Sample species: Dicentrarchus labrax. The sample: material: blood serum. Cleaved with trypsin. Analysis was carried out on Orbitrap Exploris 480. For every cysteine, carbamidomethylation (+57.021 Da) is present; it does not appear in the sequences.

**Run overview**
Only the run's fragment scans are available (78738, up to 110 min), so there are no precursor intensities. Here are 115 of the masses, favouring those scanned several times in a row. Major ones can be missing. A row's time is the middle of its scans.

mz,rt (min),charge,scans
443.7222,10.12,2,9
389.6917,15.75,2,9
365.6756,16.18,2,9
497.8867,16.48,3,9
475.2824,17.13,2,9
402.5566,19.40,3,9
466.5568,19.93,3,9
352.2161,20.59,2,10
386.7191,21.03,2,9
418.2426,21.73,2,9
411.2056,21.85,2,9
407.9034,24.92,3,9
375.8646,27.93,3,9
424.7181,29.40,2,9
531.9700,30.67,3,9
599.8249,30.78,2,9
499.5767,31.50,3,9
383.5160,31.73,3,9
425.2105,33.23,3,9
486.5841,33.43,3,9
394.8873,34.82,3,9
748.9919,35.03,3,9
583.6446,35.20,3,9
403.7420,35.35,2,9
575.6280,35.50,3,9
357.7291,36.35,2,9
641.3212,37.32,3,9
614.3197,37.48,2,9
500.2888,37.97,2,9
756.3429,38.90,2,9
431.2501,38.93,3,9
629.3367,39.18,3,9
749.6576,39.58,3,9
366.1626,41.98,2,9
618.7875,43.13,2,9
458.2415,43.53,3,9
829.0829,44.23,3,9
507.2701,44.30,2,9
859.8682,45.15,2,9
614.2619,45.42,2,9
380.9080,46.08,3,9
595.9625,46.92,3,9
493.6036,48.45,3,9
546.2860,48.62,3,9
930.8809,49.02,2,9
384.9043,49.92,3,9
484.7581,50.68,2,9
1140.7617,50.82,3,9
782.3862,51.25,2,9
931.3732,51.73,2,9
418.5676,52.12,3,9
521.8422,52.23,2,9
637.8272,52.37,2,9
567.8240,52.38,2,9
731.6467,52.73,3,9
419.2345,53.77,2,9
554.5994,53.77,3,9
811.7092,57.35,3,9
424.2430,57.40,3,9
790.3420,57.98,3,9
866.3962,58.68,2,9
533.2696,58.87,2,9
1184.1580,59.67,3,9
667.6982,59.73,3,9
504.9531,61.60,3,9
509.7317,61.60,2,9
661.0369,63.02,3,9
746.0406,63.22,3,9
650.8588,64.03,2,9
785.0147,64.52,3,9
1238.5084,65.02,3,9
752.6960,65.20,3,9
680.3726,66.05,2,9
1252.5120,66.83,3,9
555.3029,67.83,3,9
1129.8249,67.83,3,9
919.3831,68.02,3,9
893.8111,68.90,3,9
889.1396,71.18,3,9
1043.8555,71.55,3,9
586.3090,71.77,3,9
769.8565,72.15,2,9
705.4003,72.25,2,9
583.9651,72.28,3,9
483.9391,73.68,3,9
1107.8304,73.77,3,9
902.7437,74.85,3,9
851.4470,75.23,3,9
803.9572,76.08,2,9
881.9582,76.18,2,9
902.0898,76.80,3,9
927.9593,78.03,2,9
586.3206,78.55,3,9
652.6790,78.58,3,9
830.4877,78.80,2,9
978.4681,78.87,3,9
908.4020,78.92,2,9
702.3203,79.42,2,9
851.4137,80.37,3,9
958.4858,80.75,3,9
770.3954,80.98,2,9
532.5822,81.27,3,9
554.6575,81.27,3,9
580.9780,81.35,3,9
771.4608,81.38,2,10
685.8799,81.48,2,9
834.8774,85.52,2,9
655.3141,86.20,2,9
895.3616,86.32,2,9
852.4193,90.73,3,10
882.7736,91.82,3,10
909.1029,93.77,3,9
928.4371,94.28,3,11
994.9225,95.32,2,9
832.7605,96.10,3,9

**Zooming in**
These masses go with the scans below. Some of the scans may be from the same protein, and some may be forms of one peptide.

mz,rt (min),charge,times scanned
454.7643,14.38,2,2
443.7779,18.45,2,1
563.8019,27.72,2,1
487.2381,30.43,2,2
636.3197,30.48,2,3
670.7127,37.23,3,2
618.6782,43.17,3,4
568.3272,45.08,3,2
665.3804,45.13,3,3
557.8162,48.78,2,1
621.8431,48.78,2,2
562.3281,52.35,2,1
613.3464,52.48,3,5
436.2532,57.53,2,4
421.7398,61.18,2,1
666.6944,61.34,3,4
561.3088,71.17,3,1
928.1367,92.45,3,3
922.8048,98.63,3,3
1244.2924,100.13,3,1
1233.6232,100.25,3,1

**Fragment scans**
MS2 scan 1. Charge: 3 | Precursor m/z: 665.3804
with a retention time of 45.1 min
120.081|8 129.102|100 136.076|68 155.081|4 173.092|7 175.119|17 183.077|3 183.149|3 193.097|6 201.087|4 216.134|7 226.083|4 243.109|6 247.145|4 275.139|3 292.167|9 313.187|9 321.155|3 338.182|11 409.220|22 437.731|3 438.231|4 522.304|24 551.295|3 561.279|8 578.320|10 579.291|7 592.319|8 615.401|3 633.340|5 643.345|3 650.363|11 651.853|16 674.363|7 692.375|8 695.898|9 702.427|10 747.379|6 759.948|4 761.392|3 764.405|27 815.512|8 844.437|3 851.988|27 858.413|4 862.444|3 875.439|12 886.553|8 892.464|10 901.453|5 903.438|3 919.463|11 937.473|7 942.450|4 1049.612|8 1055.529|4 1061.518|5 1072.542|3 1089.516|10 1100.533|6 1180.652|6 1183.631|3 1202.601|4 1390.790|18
Candidate sequences:
1. YKPSKPIMYALSNVVKR (prob. 99%)
Peaks accounted for:
175.119: y1 +R
615.401: y5
702.427: y6 +S
815.512: y7 +L
886.553: y8 +A
1049.612: y9 +Y
1180.652: y10 +M
1390.790: y12 +PI
695.898: y12^2+
759.948: y13^2+ +K
851.988: y15^2+ +PS
292.167: b2 +YK
275.139: b2-17
313.187: int(KPS)
136.076: Imm-Y

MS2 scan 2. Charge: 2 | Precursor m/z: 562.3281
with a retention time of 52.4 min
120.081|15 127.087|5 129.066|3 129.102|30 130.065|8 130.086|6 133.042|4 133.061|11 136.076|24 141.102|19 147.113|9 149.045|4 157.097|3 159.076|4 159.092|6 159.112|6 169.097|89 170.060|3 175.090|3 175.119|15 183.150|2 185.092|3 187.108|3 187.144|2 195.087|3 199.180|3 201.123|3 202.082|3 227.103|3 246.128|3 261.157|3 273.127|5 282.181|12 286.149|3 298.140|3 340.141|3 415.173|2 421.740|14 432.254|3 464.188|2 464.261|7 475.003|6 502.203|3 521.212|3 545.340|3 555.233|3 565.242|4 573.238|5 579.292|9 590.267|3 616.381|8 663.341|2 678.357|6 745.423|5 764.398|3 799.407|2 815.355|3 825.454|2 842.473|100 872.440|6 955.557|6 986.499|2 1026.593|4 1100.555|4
Candidate sequences:
1. PAIPEALAVSR (prob. 99%)
Peaks accounted for:
175.119: y1 +R
432.254: y4 +AVS
545.340: y5 +L
616.381: y6 +A
745.423: y7 +E
842.473: y8 +P
421.740: y8^2+
955.557: y9 +I
1026.593: y10 +A
169.097: b2 +PA
282.181: b3 +I
825.454: y8-17
141.102: a2
159.112: int(VS-28)
187.108: int(VS)
227.103: int(PE)
298.140: int(PEA)

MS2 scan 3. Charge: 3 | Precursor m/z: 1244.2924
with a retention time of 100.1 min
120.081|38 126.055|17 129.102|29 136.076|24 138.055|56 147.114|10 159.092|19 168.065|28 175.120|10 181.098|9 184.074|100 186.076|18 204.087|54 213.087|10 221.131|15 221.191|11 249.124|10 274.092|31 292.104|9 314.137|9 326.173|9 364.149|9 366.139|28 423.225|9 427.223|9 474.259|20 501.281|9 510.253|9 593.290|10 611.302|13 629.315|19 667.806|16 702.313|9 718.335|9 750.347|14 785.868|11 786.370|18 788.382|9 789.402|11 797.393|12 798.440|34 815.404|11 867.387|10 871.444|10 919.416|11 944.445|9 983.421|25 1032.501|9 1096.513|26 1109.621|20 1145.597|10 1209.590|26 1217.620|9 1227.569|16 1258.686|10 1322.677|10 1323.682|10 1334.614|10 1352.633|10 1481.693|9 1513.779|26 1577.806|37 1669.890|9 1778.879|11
Candidate sequences:
1. TFDSSSLEVDATVFALGLVSNPSALLINDM[Oxidation]LEM[Oxidation]AK (prob. 90%)
Peaks accounted for:
147.114: y1 +K
983.421: y8
1096.513: y9 +I
1209.590: y10 +L
1322.677: y11 +L
1577.806: y14 +PSA
789.402: y14^2+
1778.879: y16 +SN
249.124: b2 +TF
364.149: b3 +D
867.387: b8
1352.633: b13
129.102: y1-18
1145.597: y10-64
1258.686: y11-64
1334.614: b13-18
1481.693: b14-18
221.131: a2
120.081: Imm-F
1323.682: y11 13C

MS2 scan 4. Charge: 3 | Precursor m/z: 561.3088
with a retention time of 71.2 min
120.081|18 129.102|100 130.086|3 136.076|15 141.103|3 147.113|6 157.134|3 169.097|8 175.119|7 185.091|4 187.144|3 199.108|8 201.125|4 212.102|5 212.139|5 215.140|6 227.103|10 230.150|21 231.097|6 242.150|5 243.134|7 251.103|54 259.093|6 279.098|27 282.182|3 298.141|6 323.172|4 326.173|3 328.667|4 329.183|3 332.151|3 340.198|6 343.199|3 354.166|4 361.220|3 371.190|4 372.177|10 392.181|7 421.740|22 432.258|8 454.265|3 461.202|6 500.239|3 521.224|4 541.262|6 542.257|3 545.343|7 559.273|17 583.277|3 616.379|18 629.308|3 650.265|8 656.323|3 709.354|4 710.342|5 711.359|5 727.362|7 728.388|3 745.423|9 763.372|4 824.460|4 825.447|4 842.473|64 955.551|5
Compared with scan 2, the neutral mass is about 558.26 Da heavier. Recurring here: that scan's y1, y4, y5, y6, y7, y8, y8^2+ and y9. Shifted by that mass: scan 2's b2 to 727.362 (b7 here).
Candidate sequences:
1. TETLNPAIPEALAVSR (prob. 99%)
Peaks accounted for:
175.119: y1 +R
361.220: y3 +VS
432.258: y4 +A
545.343: y5 +L
616.379: y6 +A
745.423: y7 +E
842.473: y8 +P
421.740: y8^2+
955.551: y9 +I
231.097: b2 +TE
559.273: b5 +TLN
656.323: b6 +P
727.362: b7 +A
728.388: y7-17
824.460: y8-18
825.447: y8-17
541.262: b5-18
709.354: b7-18
710.342: b7-17
282.182: int(PAI)
298.141: int(PEA)
329.183: int(TLN)

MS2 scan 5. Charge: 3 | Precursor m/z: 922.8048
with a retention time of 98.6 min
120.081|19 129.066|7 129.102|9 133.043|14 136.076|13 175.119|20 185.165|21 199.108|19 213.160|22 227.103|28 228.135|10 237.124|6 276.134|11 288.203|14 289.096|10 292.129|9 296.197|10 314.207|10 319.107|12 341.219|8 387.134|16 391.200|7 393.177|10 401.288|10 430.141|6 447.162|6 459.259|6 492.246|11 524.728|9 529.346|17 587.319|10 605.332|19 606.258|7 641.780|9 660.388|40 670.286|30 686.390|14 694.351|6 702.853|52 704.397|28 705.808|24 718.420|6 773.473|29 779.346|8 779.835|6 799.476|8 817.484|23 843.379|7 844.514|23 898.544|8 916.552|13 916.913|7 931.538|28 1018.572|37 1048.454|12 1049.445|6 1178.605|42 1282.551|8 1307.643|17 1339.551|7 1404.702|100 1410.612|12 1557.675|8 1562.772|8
Candidate sequences:
1. VLTYQVLVQCGTPECSSAIMQILR (prob. 99%)
Peaks accounted for:
175.119: y1 +R
288.203: y2 +L
401.288: y3 +I
529.346: y4 +Q
660.388: y5 +M
773.473: y6 +I
844.514: y7 +A
931.538: y8 +S
1018.572: y9 +S
1178.605: y10 +C
1307.643: y11 +E
1404.702: y12 +P
702.853: y12^2+
1562.772: y14 +GT
213.160: b2 +VL
314.207: b3 +T
605.332: b5 +YQ
704.397: b6 +V
817.484: b7 +L
916.552: b8 +V
296.197: b3-18
459.259: b4-18
587.319: b5-18
686.390: b6-18
799.476: b7-18
898.544: b8-18
185.165: a2
199.108: int(TP)
227.103: int(PE)
228.135: int(QV)
289.096: int(QC)
292.129: int(YQ)
319.107: int(CGT)
341.219: int(QVL)
387.134: int(PEC)
391.200: int(YQV)
393.177: int(TYQ)
492.246: int(TYQV)
133.043: Imm-C(cam)
136.076: Imm-Y

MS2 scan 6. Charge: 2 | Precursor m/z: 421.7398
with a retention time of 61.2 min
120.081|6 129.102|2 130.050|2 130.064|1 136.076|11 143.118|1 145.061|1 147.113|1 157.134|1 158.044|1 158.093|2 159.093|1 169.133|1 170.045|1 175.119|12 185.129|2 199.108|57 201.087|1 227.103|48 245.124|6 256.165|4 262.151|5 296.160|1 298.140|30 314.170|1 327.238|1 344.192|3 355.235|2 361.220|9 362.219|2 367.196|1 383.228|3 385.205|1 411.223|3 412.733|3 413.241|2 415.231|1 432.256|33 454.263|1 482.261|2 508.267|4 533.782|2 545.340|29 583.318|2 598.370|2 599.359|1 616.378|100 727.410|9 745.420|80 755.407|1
Against scan 2, this peptide measures about 281.18 Da lighter. Recurring here: that scan's y1, y4, y5, y6 and y7.
Candidate sequences:
1. PEALAVSR (prob. 99%)
Peaks accounted for:
175.119: y1 +R
262.151: y2 +S
361.220: y3 +V
432.256: y4 +A
545.340: y5 +L
616.378: y6 +A
745.420: y7 +E
227.103: b2 +PE
298.140: b3 +A
411.223: b4 +L
482.261: b5 +A
158.093: y1-17
245.124: y2-17
344.192: y3-17
415.231: y4-17
598.370: y6-18
727.410: y7-18
199.108: a2
383.228: a4
454.263: a5
412.733: p-18^2+
157.134: int(AL-28)
185.129: int(AL)
201.087: int(EA)
256.165: int(ALA)
296.160: int(EAL-18)
314.170: int(EAL)
355.235: int(ALAV)
385.205: int(EALA)

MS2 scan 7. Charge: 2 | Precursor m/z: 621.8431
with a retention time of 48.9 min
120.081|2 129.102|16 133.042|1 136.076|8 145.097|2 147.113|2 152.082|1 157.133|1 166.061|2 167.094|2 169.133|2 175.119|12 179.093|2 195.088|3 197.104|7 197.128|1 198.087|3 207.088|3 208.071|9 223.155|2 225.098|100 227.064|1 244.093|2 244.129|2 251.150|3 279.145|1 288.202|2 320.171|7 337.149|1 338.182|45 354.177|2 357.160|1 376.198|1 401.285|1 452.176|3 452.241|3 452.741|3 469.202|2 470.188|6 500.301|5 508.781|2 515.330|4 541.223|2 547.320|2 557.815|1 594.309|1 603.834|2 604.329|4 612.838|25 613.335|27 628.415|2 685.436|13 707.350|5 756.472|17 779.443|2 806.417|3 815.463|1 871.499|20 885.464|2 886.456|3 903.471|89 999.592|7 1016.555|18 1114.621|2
Candidate sequences:
1. QDKDAGLNLLR (prob. 99%)
Peaks accounted for:
175.119: y1 +R
288.202: y2 +L
401.285: y3 +L
515.330: y4 +N
628.415: y5 +L
685.436: y6 +G
756.472: y7 +A
871.499: y8 +D
999.592: y9 +K
500.301: y9^2+
1114.621: y10 +D
557.815: y10^2+
244.093: b2 +QD
227.064: b2-17
354.177: b3-18
469.202: b4-18
470.188: b4-17
541.223: b5-17
612.838: p-18^2+
613.335: p-17^2+

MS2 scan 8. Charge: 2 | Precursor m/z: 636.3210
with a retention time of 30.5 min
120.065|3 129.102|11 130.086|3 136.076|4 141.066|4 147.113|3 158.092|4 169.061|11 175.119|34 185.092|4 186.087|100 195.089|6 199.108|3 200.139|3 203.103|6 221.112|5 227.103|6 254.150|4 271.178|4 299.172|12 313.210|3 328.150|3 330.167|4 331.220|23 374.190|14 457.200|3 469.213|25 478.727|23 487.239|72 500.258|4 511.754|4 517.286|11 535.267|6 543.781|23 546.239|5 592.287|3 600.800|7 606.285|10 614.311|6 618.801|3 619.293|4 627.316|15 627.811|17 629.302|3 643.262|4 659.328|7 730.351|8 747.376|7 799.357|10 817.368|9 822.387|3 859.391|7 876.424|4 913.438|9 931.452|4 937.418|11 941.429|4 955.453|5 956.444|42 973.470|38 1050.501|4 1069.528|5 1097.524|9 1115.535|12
Candidate sequences:
1. ANLPETEGERR (prob. 99%)
Peaks accounted for:
175.119: y1 +R
331.220: y2 +R
517.286: y4 +GE
747.376: y6 +TE
374.190: y6^2+
876.424: y7 +E
973.470: y8 +P
487.239: y8^2+
543.781: y9^2+ +L
600.800: y10^2+ +N
186.087: b2 +AN
299.172: b3 +L
941.429: b9
1097.524: b10 +R
313.210: y2-18
500.258: y4-17
629.302: y5-17
730.351: y6-17
859.391: y7-17
955.453: y8-18
956.444: y8-17
478.727: y8-17^2+
1069.528: y9-17
535.267: y9-17^2+
592.287: y10-17^2+
169.061: b2-17
158.092: a2
271.178: a3
627.316: p-18^2+
627.811: p-17^2+
199.108: int(PE-28)
227.103: int(PE)
328.150: int(PET)
643.262: int(PETEGE)

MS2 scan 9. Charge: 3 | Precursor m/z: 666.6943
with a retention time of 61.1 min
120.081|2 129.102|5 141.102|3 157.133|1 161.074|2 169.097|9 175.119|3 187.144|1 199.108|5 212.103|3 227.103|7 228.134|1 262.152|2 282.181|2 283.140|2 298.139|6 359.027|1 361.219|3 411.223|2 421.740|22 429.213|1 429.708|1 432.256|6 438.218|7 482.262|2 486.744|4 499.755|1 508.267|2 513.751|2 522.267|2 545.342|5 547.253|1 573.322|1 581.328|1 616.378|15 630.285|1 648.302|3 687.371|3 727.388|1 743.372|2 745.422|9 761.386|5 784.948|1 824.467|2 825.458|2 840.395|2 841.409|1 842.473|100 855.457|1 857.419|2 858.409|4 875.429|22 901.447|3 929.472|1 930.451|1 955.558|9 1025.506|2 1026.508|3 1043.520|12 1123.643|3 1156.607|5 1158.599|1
Relative to scan 4, the neutral mass is about 316.16 Da heavier. The peaks in common include that scan's y3, y4, y5, y6, y7, y8, y8^2+ and y9. Shifted by that mass: that scan's b2 to 547.253 (b5 here), b5 to 875.429 (b8 here), b7 to 1043.520 (b10 here).
Candidate sequences:
1. GMKTETLNPAIPEALAVSR (prob. 99%)
Peaks accounted for:
175.119: y1 +R
262.152: y2 +S
361.219: y3 +V
432.256: y4 +A
545.342: y5 +L
616.378: y6 +A
745.422: y7 +E
842.473: y8 +P
421.740: y8^2+
955.558: y9 +I
1123.643: y11 +PA
547.253: b5
648.302: b6 +T
761.386: b7 +L
875.429: b8 +N
438.218: b8^2+
486.744: b9^2+ +P
1043.520: b10 +A
522.267: b10^2+
1156.607: b11 +I
824.467: y8-18
630.285: b6-18
743.372: b7-18
857.419: b8-18
858.409: b8-17
429.213: b8-18^2+
429.708: b8-17^2+
1025.506: b10-18
513.751: b10-17^2+
161.074: a2
141.102: int(PA-28)
169.097: int(PA)
199.108: int(PE-28)
212.103: int(NP)
227.103: int(PE)
228.134: int(LN)
282.181: int(PAI)
283.140: int(NPA)
298.139: int(PEA)
411.223: int(AIPE)
482.262: int(PEALA)
581.328: int(PEALAV)
1026.508: b10-18 13C

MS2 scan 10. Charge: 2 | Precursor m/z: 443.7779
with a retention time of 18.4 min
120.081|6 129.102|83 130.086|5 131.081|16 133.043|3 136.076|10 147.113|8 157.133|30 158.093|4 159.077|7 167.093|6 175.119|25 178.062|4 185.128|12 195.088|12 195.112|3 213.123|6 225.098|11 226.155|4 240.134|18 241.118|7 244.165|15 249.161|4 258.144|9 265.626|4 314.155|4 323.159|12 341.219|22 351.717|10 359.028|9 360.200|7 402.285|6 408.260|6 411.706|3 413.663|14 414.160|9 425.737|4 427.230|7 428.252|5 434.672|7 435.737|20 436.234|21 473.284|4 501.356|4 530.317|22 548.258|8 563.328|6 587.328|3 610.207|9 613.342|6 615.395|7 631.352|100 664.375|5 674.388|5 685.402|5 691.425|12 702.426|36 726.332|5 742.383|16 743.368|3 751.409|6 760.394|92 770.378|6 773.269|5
Relative to scan 1, this peptide measures about 1107.58 Da lighter. Recurring here: scan 1's y1, y5 and y6.
Candidate sequences:
1. ALSNVVKR (prob. 99%)
Peaks accounted for:
175.119: y1 +R
402.285: y3 +VK
501.356: y4 +V
615.395: y5 +N
702.426: y6 +S
351.717: y6^2+
408.260: y7^2+ +L
185.128: b2 +AL
158.093: y1-17
685.402: y6-17
157.133: a2
244.165: a3

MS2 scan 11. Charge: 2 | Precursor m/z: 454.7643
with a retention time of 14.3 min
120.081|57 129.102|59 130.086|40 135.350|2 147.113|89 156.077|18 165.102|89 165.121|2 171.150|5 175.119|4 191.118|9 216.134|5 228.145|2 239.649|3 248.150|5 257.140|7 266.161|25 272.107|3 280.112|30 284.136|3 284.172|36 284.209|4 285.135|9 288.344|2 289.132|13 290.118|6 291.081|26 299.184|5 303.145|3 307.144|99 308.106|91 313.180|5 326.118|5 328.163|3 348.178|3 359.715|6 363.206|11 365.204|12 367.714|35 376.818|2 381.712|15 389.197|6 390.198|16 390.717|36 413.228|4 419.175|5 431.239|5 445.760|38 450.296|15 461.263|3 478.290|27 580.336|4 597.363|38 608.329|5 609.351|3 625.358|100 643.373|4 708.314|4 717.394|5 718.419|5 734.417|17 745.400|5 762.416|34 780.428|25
Candidate sequences:
1. RAHLFHK (prob. 95%)
Peaks accounted for:
147.113: y1 +K
284.172: y2 +H
431.239: y3 +F
228.145: b2 +RA
365.204: b3 +H
478.290: b4 +L
239.649: b4^2+
625.358: b5 +F
313.180: b5^2+
762.416: b6 +H
381.712: b6^2+
129.102: y1-18
130.086: y1-17
266.161: y2-18
413.228: y3-18
348.178: b3-17
461.263: b4-17
608.329: b5-17
745.400: b6-17
450.296: a4
597.363: a5
734.417: a6
445.760: p-18^2+
120.081: Imm-F

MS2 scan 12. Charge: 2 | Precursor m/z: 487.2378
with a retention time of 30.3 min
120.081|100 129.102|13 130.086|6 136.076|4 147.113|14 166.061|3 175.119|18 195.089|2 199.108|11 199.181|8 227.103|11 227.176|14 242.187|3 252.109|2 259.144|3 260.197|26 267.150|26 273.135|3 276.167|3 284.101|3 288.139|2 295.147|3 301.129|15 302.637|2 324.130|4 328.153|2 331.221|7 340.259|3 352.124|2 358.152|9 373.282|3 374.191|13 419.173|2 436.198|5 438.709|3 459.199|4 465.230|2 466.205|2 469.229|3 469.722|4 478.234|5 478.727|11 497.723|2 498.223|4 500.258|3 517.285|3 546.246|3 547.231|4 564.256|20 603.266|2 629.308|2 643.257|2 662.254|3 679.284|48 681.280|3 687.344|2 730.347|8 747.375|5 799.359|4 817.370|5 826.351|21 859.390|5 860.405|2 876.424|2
Relative to scan 8, the neutral mass is about 298.17 Da lighter. Recurring here: that scan's y1, y2, y4, y6, y6^2+ and y7. Moved by the same mass: that scan's b9 to 643.257 (b6 here), b10 to 799.359 (b7 here).
Candidate sequences:
1. PETEGERR (prob. 99%)
Peaks accounted for:
175.119: y1 +R
331.221: y2 +R
517.285: y4 +GE
259.144: y4^2+
747.375: y6 +TE
374.191: y6^2+
876.424: y7 +E
438.709: y7^2+
227.103: b2 +PE
328.153: b3 +T
643.257: b6 +EGE
799.359: b7 +R
500.258: y4-17
730.347: y6-17
859.390: y7-17
199.108: a2
478.234: p-18^2+
478.727: p-17^2+

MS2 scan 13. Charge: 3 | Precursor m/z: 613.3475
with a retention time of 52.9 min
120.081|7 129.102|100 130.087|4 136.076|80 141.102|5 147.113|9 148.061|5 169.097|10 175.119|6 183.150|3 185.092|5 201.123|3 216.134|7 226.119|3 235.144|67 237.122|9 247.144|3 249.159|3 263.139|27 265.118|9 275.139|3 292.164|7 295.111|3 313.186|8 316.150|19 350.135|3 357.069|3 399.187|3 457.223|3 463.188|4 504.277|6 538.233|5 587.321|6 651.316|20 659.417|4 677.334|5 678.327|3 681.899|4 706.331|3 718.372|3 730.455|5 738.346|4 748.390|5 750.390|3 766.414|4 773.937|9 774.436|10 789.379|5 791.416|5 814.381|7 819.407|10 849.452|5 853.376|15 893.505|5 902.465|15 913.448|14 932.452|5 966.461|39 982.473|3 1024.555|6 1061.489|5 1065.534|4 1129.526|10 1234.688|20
Against scan 1, the neutral mass is about 156.10 Da lighter. The peaks in common include that scan's b2. Shifted by that mass: scan 1's y7 to 659.417 (y6 here), y8 to 730.455 (y7 here), y9 to 893.505 (y8 here), y10 to 1024.555 (y9 here), y12 to 1234.688 (y11 here).
Candidate sequences:
1. YKPSKPIMYALSNVVK (prob. 99%)
Peaks accounted for:
147.113: y1 +K
659.417: y6
730.455: y7 +A
893.505: y8 +Y
1024.555: y9 +M
1234.688: y11 +PI
681.899: y12^2+ +K
773.937: y14^2+ +PS
292.164: b2 +YK
129.102: y1-18
130.087: y1-17
275.139: b2-17
587.321: b5-17
313.186: int(KPS)
136.076: Imm-Y
774.436: y14^2+ 13C

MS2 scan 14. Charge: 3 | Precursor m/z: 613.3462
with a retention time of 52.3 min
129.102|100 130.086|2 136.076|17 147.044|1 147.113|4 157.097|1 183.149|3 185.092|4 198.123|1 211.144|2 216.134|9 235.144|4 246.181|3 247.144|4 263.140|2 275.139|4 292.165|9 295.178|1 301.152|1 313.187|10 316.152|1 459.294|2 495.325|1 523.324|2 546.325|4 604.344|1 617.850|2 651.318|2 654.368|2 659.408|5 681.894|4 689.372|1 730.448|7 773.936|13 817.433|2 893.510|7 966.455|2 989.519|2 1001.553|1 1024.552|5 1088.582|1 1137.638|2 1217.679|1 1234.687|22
Same precursor as scan 13. Shared peaks include scan 13's y1, y6, y7, y8, y9, y11, y12^2+ and y14^2+.
Candidate sequences:
1. YKPSKPIMYALSNVVK (prob. 99%)
Peaks accounted for:
147.113: y1 +K
246.181: y2 +V
459.294: y4 +NV
546.325: y5 +S
659.408: y6 +L
730.448: y7 +A
893.510: y8 +Y
1024.552: y9 +M
1137.638: y10 +I
1234.687: y11 +P
617.850: y11^2+
681.894: y12^2+ +K
773.936: y14^2+ +PS
292.165: b2 +YK
604.344: b5 +PSK
129.102: y1-18
130.086: y1-17
275.139: b2-17
157.097: int(PS-28)
183.149: int(PI-28)
185.092: int(PS)
198.123: int(SK-18)
211.144: int(PI)
216.134: int(SK)
295.178: int(KPS-18)
301.152: int(SNV)
313.187: int(KPS)
523.324: int(PSKPI)
654.368: int(PSKPIM)
689.372: int(PIMYAL)
136.076: Imm-Y

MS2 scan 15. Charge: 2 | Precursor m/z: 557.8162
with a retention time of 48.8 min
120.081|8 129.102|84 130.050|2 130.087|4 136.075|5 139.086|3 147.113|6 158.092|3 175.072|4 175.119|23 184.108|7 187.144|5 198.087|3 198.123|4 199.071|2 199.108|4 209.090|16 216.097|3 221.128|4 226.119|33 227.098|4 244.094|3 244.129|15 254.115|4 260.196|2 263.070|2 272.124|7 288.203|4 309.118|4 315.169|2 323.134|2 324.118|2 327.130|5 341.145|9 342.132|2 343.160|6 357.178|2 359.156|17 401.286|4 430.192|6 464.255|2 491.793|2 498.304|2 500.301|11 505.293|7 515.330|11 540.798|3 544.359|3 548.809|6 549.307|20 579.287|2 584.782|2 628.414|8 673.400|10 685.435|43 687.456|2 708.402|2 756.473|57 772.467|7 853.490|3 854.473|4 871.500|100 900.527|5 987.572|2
Relative to scan 7, the neutral mass is about 128.05 Da lighter. The peaks in common include scan 7's y2, y3, y4, y5, y6, y7, y8 and y9^2+.
Candidate sequences:
1. DKDAGLNLLR (prob. 99%)
Peaks accounted for:
175.119: y1 +R
288.203: y2 +L
401.286: y3 +L
515.330: y4 +N
628.414: y5 +L
685.435: y6 +G
756.473: y7 +A
871.500: y8 +D
500.301: y9^2+ +K
244.129: b2 +DK
359.156: b3 +D
430.192: b4 +A
158.092: y1-17
498.304: y4-17
853.490: y8-18
854.473: y8-17
226.119: b2-18
341.145: b3-18
342.132: b3-17
548.809: p-18^2+
244.094: int(DAG)
315.169: int(KDA)
357.178: int(DAGL)

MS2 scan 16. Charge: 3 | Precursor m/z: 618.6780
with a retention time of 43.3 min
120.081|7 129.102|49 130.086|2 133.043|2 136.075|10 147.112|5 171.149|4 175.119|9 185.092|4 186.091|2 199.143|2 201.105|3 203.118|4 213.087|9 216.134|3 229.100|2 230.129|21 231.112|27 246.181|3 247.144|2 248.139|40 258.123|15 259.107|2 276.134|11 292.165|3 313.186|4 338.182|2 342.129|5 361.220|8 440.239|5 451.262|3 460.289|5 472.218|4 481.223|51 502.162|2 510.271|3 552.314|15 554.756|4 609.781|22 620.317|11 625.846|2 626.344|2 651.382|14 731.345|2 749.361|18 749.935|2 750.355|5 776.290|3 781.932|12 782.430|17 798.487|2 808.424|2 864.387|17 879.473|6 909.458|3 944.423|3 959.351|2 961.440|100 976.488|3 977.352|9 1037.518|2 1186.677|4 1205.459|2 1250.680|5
Against scan 13, the neutral mass is about 15.99 Da heavier. The peaks in common include that scan's b2 and y1. Shifted by that mass, divided by the ion's charge: scan 13's y11 to 1250.680, y14^2+ to 781.932.
Candidate sequences:
1. YKPSKPIM[Oxidation]YALSNVVK (prob. 90%)
Peaks accounted for:
147.112: y1 +K
246.181: y2 +V
1250.680: y11
625.846: y11^2+
781.932: y14^2+ +PSK
292.165: b2 +YK
129.102: y1-18
130.086: y1-17
1186.677: y11-64
749.935: y14-64^2+
361.220: a3
136.075: Imm-Y
626.344: y11^2+ 13C
782.430: y14^2+ 13C
Another precursor seems to contribute: QFPDECVSVR (2+, m/z 618.79): y1 175.119, b2 276.134, y4 460.289, y5 620.317, y6 749.361, y7 864.387, y8 961.440

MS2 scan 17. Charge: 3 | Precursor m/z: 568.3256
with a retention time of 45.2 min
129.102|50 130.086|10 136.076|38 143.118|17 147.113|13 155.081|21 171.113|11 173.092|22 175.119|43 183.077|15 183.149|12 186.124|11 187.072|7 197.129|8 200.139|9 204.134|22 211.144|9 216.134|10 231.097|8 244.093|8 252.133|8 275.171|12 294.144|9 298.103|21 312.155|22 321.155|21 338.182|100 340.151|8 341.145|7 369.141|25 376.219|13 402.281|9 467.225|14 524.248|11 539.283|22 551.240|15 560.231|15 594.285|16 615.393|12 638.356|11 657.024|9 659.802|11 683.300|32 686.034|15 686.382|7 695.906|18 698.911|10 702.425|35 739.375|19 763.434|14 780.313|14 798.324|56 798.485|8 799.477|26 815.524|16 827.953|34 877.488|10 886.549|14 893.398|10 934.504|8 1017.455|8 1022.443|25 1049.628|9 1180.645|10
Compared with scan 1, the neutral mass is about 291.16 Da lighter. Shared peaks include that scan's y1, y5, y6, y7, y8, y9, y10 and y12^2+.
Candidate sequences:
1. PSKPIMYALSNVVKR (prob. 99%)
Peaks accounted for:
175.119: y1 +R
402.281: y3 +VK
615.393: y5 +NV
702.425: y6 +S
815.524: y7 +L
886.549: y8 +A
1049.628: y9 +Y
1180.645: y10 +M
695.906: y12^2+ +PI
798.485: y7-17
638.356: y11-18^2+
136.076: Imm-Y

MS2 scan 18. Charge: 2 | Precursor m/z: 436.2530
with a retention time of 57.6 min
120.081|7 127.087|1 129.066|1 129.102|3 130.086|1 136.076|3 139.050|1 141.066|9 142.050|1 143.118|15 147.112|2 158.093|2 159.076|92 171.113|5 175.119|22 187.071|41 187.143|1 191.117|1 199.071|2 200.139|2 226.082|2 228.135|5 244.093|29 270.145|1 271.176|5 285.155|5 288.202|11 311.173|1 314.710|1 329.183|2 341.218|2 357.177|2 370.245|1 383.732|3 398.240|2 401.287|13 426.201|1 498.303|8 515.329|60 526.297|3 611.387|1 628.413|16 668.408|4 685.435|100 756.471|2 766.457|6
Against scan 15, this peptide measures about 243.13 Da lighter. Shared peaks include that scan's y1, y2, y3, y4, y5, y6 and y7. Moved by the same mass: scan 15's b4 to 187.071 (b2 here).
Candidate sequences:
1. DAGLNLLR (prob. 99%)
Peaks accounted for:
175.119: y1 +R
288.202: y2 +L
401.287: y3 +L
515.329: y4 +N
628.413: y5 +L
314.710: y5^2+
685.435: y6 +G
756.471: y7 +A
187.071: b2 +DA
244.093: b3 +G
357.177: b4 +L
158.093: y1-17
271.176: y2-17
498.303: y4-17
611.387: y5-17
668.408: y6-17
226.082: b3-18
159.076: a2
329.183: a4
129.066: int(AG)
143.118: int(GL-28)
171.113: int(GL)
200.139: int(LN-28)
228.135: int(LN)
285.155: int(GLN)
341.218: int(LNL)
398.240: int(GLNL)

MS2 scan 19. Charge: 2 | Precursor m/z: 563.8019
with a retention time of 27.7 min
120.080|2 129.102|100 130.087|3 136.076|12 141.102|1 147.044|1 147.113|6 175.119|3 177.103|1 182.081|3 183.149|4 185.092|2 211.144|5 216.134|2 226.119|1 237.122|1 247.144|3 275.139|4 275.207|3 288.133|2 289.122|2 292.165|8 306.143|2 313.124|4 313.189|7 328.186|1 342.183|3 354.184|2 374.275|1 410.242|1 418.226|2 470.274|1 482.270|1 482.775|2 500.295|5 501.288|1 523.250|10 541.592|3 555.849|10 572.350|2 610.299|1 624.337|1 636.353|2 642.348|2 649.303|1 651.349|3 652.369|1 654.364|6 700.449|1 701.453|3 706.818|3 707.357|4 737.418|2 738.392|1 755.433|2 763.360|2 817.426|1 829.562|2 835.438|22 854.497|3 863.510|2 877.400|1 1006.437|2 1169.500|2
Relative to scan 14, the neutral mass is about 711.43 Da lighter. The peaks in common include scan 14's b2. Moved by the same mass, divided by the ion's charge: scan 14's y8 to 182.081 (y1 here), y9 to 313.124 (y2 here), y11 to 523.250 (y4 here), y14^2+ to 418.226 (y7^2+ here).
Candidate sequences:
1. YKPSKPIMY (prob. 99%)
Peaks accounted for:
182.081: y1 +Y
313.124: y2 +M
523.250: y4 +PI
651.349: y5 +K
738.392: y6 +S
835.438: y7 +P
418.226: y7^2+
482.270: y8^2+ +K
292.165: b2 +YK
817.426: y7-18
275.139: b2-17
313.189: int(KPS)
342.183: int(PIM)
410.242: int(PSKP)
654.364: int(PSKPIM)
136.076: Imm-Y

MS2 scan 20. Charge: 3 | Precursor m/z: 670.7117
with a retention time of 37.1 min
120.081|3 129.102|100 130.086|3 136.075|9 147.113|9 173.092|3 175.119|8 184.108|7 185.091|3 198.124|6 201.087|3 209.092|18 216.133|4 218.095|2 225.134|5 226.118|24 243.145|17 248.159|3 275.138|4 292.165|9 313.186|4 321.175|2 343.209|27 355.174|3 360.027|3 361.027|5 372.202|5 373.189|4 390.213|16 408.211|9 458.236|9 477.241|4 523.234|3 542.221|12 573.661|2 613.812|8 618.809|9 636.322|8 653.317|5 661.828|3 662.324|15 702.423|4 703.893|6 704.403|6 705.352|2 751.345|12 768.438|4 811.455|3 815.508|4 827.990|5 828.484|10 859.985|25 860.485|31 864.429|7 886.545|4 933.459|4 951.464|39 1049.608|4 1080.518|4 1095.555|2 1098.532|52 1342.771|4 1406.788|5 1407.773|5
Relative to scan 1, this peptide measures about 15.99 Da heavier. Recurring here: that scan's b2, y1, y6, y7, y8 and y9. Shifted by that mass, divided by the ion's charge: that scan's y12 to 1406.788, y12^2+ to 703.893, y15^2+ to 859.985.
Candidate sequences:
1. YKPSKPIM[Oxidation]YALSNVVKR (prob. 99%)
Peaks accounted for:
175.119: y1 +R
702.423: y6
815.508: y7 +L
886.545: y8 +A
1049.608: y9 +Y
1406.788: y12 +PIM[Oxidation]
703.893: y12^2+
811.455: y14^2+ +SK
859.985: y15^2+ +P
573.661: y15^3+
292.165: b2 +YK
275.138: b2-17
458.236: b4-18
136.075: Imm-Y
860.485: y15^2+ 13C
Another precursor seems to contribute: NKFSIDLDSSSK (2+, m/z 670.84): y1 147.113, b2 243.145, y3 321.175, b3 390.213, y4 408.211, b4 477.241, y5 523.234, y6 636.322, b6 705.352, y7 751.345, y8 864.429, b8 933.459, y9 951.464, y10 1098.532

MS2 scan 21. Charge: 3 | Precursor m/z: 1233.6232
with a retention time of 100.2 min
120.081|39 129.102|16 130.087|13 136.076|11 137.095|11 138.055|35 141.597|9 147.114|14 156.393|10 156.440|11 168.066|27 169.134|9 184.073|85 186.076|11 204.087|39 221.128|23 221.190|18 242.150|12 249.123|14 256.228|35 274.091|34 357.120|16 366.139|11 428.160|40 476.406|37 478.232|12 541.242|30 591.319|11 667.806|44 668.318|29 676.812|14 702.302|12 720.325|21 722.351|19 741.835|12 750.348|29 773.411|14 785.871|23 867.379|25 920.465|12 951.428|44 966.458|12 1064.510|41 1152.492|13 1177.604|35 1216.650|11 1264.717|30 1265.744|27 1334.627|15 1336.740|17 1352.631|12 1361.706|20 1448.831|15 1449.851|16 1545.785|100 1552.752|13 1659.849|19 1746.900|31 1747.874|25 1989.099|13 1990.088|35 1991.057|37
Compared with scan 3, this peptide measures about 32.01 Da lighter. The peaks in common include scan 3's b2, b8, b13 and y1. Shifted by that mass, divided by the ion's charge: that scan's y8 to 951.428, y9 to 1064.510, y10 to 1177.604, y14 to 1545.785, y14^2+ to 773.411.
Candidate sequences:
1. TFDSSSLEVDATVFALGLVSNPSALLINDMLEMAK (prob. 90%)
Peaks accounted for:
147.114: y1 +K
478.232: y4 +EMA
591.319: y5 +L
722.351: y6 +M
951.428: y8 +ND
1064.510: y9 +I
1177.604: y10 +L
1361.706: y12 +AL
1545.785: y14 +PS
773.411: y14^2+
1659.849: y15 +N
1746.900: y16 +S
249.123: b2 +TF
867.379: b8
966.458: b9 +V
1152.492: b11 +DA
1352.631: b13 +TV
129.102: y1-18
130.087: y1-17
720.325: b7-18
1334.627: b13-18
221.128: a2
242.150: int(ALG)
120.081: Imm-F

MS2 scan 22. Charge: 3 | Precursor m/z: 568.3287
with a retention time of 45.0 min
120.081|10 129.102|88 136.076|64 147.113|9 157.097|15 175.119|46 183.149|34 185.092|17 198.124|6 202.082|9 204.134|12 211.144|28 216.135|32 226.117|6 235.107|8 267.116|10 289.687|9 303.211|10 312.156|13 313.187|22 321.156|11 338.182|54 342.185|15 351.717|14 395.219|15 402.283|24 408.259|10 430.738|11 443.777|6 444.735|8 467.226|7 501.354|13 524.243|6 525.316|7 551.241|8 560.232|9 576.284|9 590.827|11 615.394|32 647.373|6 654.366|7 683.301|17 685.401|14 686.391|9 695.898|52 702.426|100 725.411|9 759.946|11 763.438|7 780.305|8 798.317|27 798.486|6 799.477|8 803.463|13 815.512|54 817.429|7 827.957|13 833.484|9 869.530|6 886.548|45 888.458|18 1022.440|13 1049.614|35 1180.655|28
The same precursor as scan 17 and at about the same time. Shared peaks include scan 17's y3, y5, y6, y7, y8, y9, y10 and y12^2+.
Candidate sequences:
1. PSKPIMYALSNVVKR (prob. 99%)
Peaks accounted for:
175.119: y1 +R
303.211: y2 +K
402.283: y3 +V
501.354: y4 +V
615.394: y5 +N
702.426: y6 +S
351.717: y6^2+
815.512: y7 +L
408.259: y7^2+
886.548: y8 +A
443.777: y8^2+
1049.614: y9 +Y
1180.655: y10 +M
590.827: y10^2+
647.373: y11^2+ +I
695.898: y12^2+ +P
759.946: y13^2+ +K
803.463: y14^2+ +S
185.092: b2 +PS
313.187: b3 +K
157.097: b3^2+
654.366: b6 +PIM
817.429: b7 +Y
888.458: b8 +A
444.735: b8^2+
685.401: y6-17
798.486: y7-17
869.530: y8-17
183.149: int(PI-28)
198.124: int(SK-18)
202.082: int(SN)
211.144: int(PI)
216.135: int(SK)
235.107: int(YA)
342.185: int(PIM)
576.284: int(PIMYA)
136.076: Imm-Y

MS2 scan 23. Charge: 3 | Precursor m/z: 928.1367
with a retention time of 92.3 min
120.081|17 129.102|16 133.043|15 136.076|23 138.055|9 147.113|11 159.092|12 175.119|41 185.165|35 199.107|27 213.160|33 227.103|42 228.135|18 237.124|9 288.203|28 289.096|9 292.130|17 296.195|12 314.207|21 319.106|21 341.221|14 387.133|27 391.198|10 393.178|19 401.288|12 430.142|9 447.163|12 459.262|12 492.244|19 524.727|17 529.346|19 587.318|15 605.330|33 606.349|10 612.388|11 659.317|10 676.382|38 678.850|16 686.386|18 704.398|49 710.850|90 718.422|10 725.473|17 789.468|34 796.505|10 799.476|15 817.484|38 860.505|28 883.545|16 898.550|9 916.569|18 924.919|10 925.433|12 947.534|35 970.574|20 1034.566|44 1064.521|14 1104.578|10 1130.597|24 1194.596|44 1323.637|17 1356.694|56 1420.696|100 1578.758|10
Compared with scan 5, the neutral mass is about 16.00 Da heavier. Shared peaks include that scan's b3, b5, b6, b7, y1, y2, y3 and y4. Shifted by that mass: scan 5's y5 to 676.382, y6 to 789.468, y7 to 860.505, y8 to 947.534, y9 to 1034.566.
Candidate sequences:
1. VLTYQVLVQCGTPECSSAIM[Oxidation]QILR (prob. 99%)
Peaks accounted for:
175.119: y1 +R
288.203: y2 +L
401.288: y3 +I
529.346: y4 +Q
676.382: y5 +M[Oxidation]
789.468: y6 +I
860.505: y7 +A
947.534: y8 +S
1034.566: y9 +S
1194.596: y10 +C
1323.637: y11 +E
1420.696: y12 +P
710.850: y12^2+
1578.758: y14 +GT
213.160: b2 +VL
314.207: b3 +T
605.330: b5 +YQ
704.398: b6 +V
817.484: b7 +L
796.505: y7-64
970.574: y9-64
1130.597: y10-64
1356.694: y12-64
678.850: y12-64^2+
924.919: y16-18^2+
296.195: b3-18
459.262: b4-18
587.318: b5-18
686.386: b6-18
799.476: b7-18
185.165: a2
199.107: int(TP)
227.103: int(PE)
228.135: int(QV)
289.096: int(QC)
292.130: int(YQ)
319.106: int(CGT)
341.221: int(QVL)
387.133: int(PEC)
391.198: int(YQV)
393.178: int(TYQ)
447.163: int(QCGT)
492.244: int(TYQV)
133.043: Imm-C(cam)
136.076: Imm-Y

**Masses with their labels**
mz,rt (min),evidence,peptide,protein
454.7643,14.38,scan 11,RAHLFHK,apobb.1
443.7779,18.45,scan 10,ALSNVVKR,apobb.1
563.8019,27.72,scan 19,YKPSKPIMY,apobb.1
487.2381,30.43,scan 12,PETEGERR,apobb.1
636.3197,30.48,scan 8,ANLPETEGERR,apobb.1
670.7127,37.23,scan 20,YKPSKPIM[Oxidation]YALSNVVKR,apobb.1
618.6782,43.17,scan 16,YKPSKPIM[Oxidation]YALSNVVK,apobb.1
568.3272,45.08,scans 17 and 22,PSKPIMYALSNVVKR,apobb.1
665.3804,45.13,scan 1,YKPSKPIMYALSNVVKR,apobb.1
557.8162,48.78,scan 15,DKDAGLNLLR,apobb.1
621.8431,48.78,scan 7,QDKDAGLNLLR,apobb.1
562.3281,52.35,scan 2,PAIPEALAVSR,apobb.1
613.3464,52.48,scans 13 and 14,YKPSKPIMYALSNVVK,apobb.1
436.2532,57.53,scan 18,DAGLNLLR,apobb.1
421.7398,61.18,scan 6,PEALAVSR,apobb.1
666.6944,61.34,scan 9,GMKTETLNPAIPEALAVSR,apobb.1
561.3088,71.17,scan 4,TETLNPAIPEALAVSR,apobb.1
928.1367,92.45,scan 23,VLTYQVLVQCGTPECSSAIM[Oxidation]QILR,apobb.1
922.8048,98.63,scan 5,VLTYQVLVQCGTPECSSAIMQILR,apobb.1
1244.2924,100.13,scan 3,TFDSSSLEVDATVFALGLVSNPSALLINDM[Oxidation]LEM[Oxidation]AK,apobb.1
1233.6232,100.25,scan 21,TFDSSSLEVDATVFALGLVSNPSALLINDMLEMAK,apobb.1

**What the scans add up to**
- Scans 1, 2, 3, 4, 5, 6, 7, 8, 9, 10, 11, 12, 13, 14, 15, 16, 17, 18, 19, 20, 21, 22 and 23: 17 peptides of Vitellogenin domain-containing protein (apobb.1, A0A8C4GX89). These scans cover residues 305-315, 318-334 and 341-435 of its 3807 residues.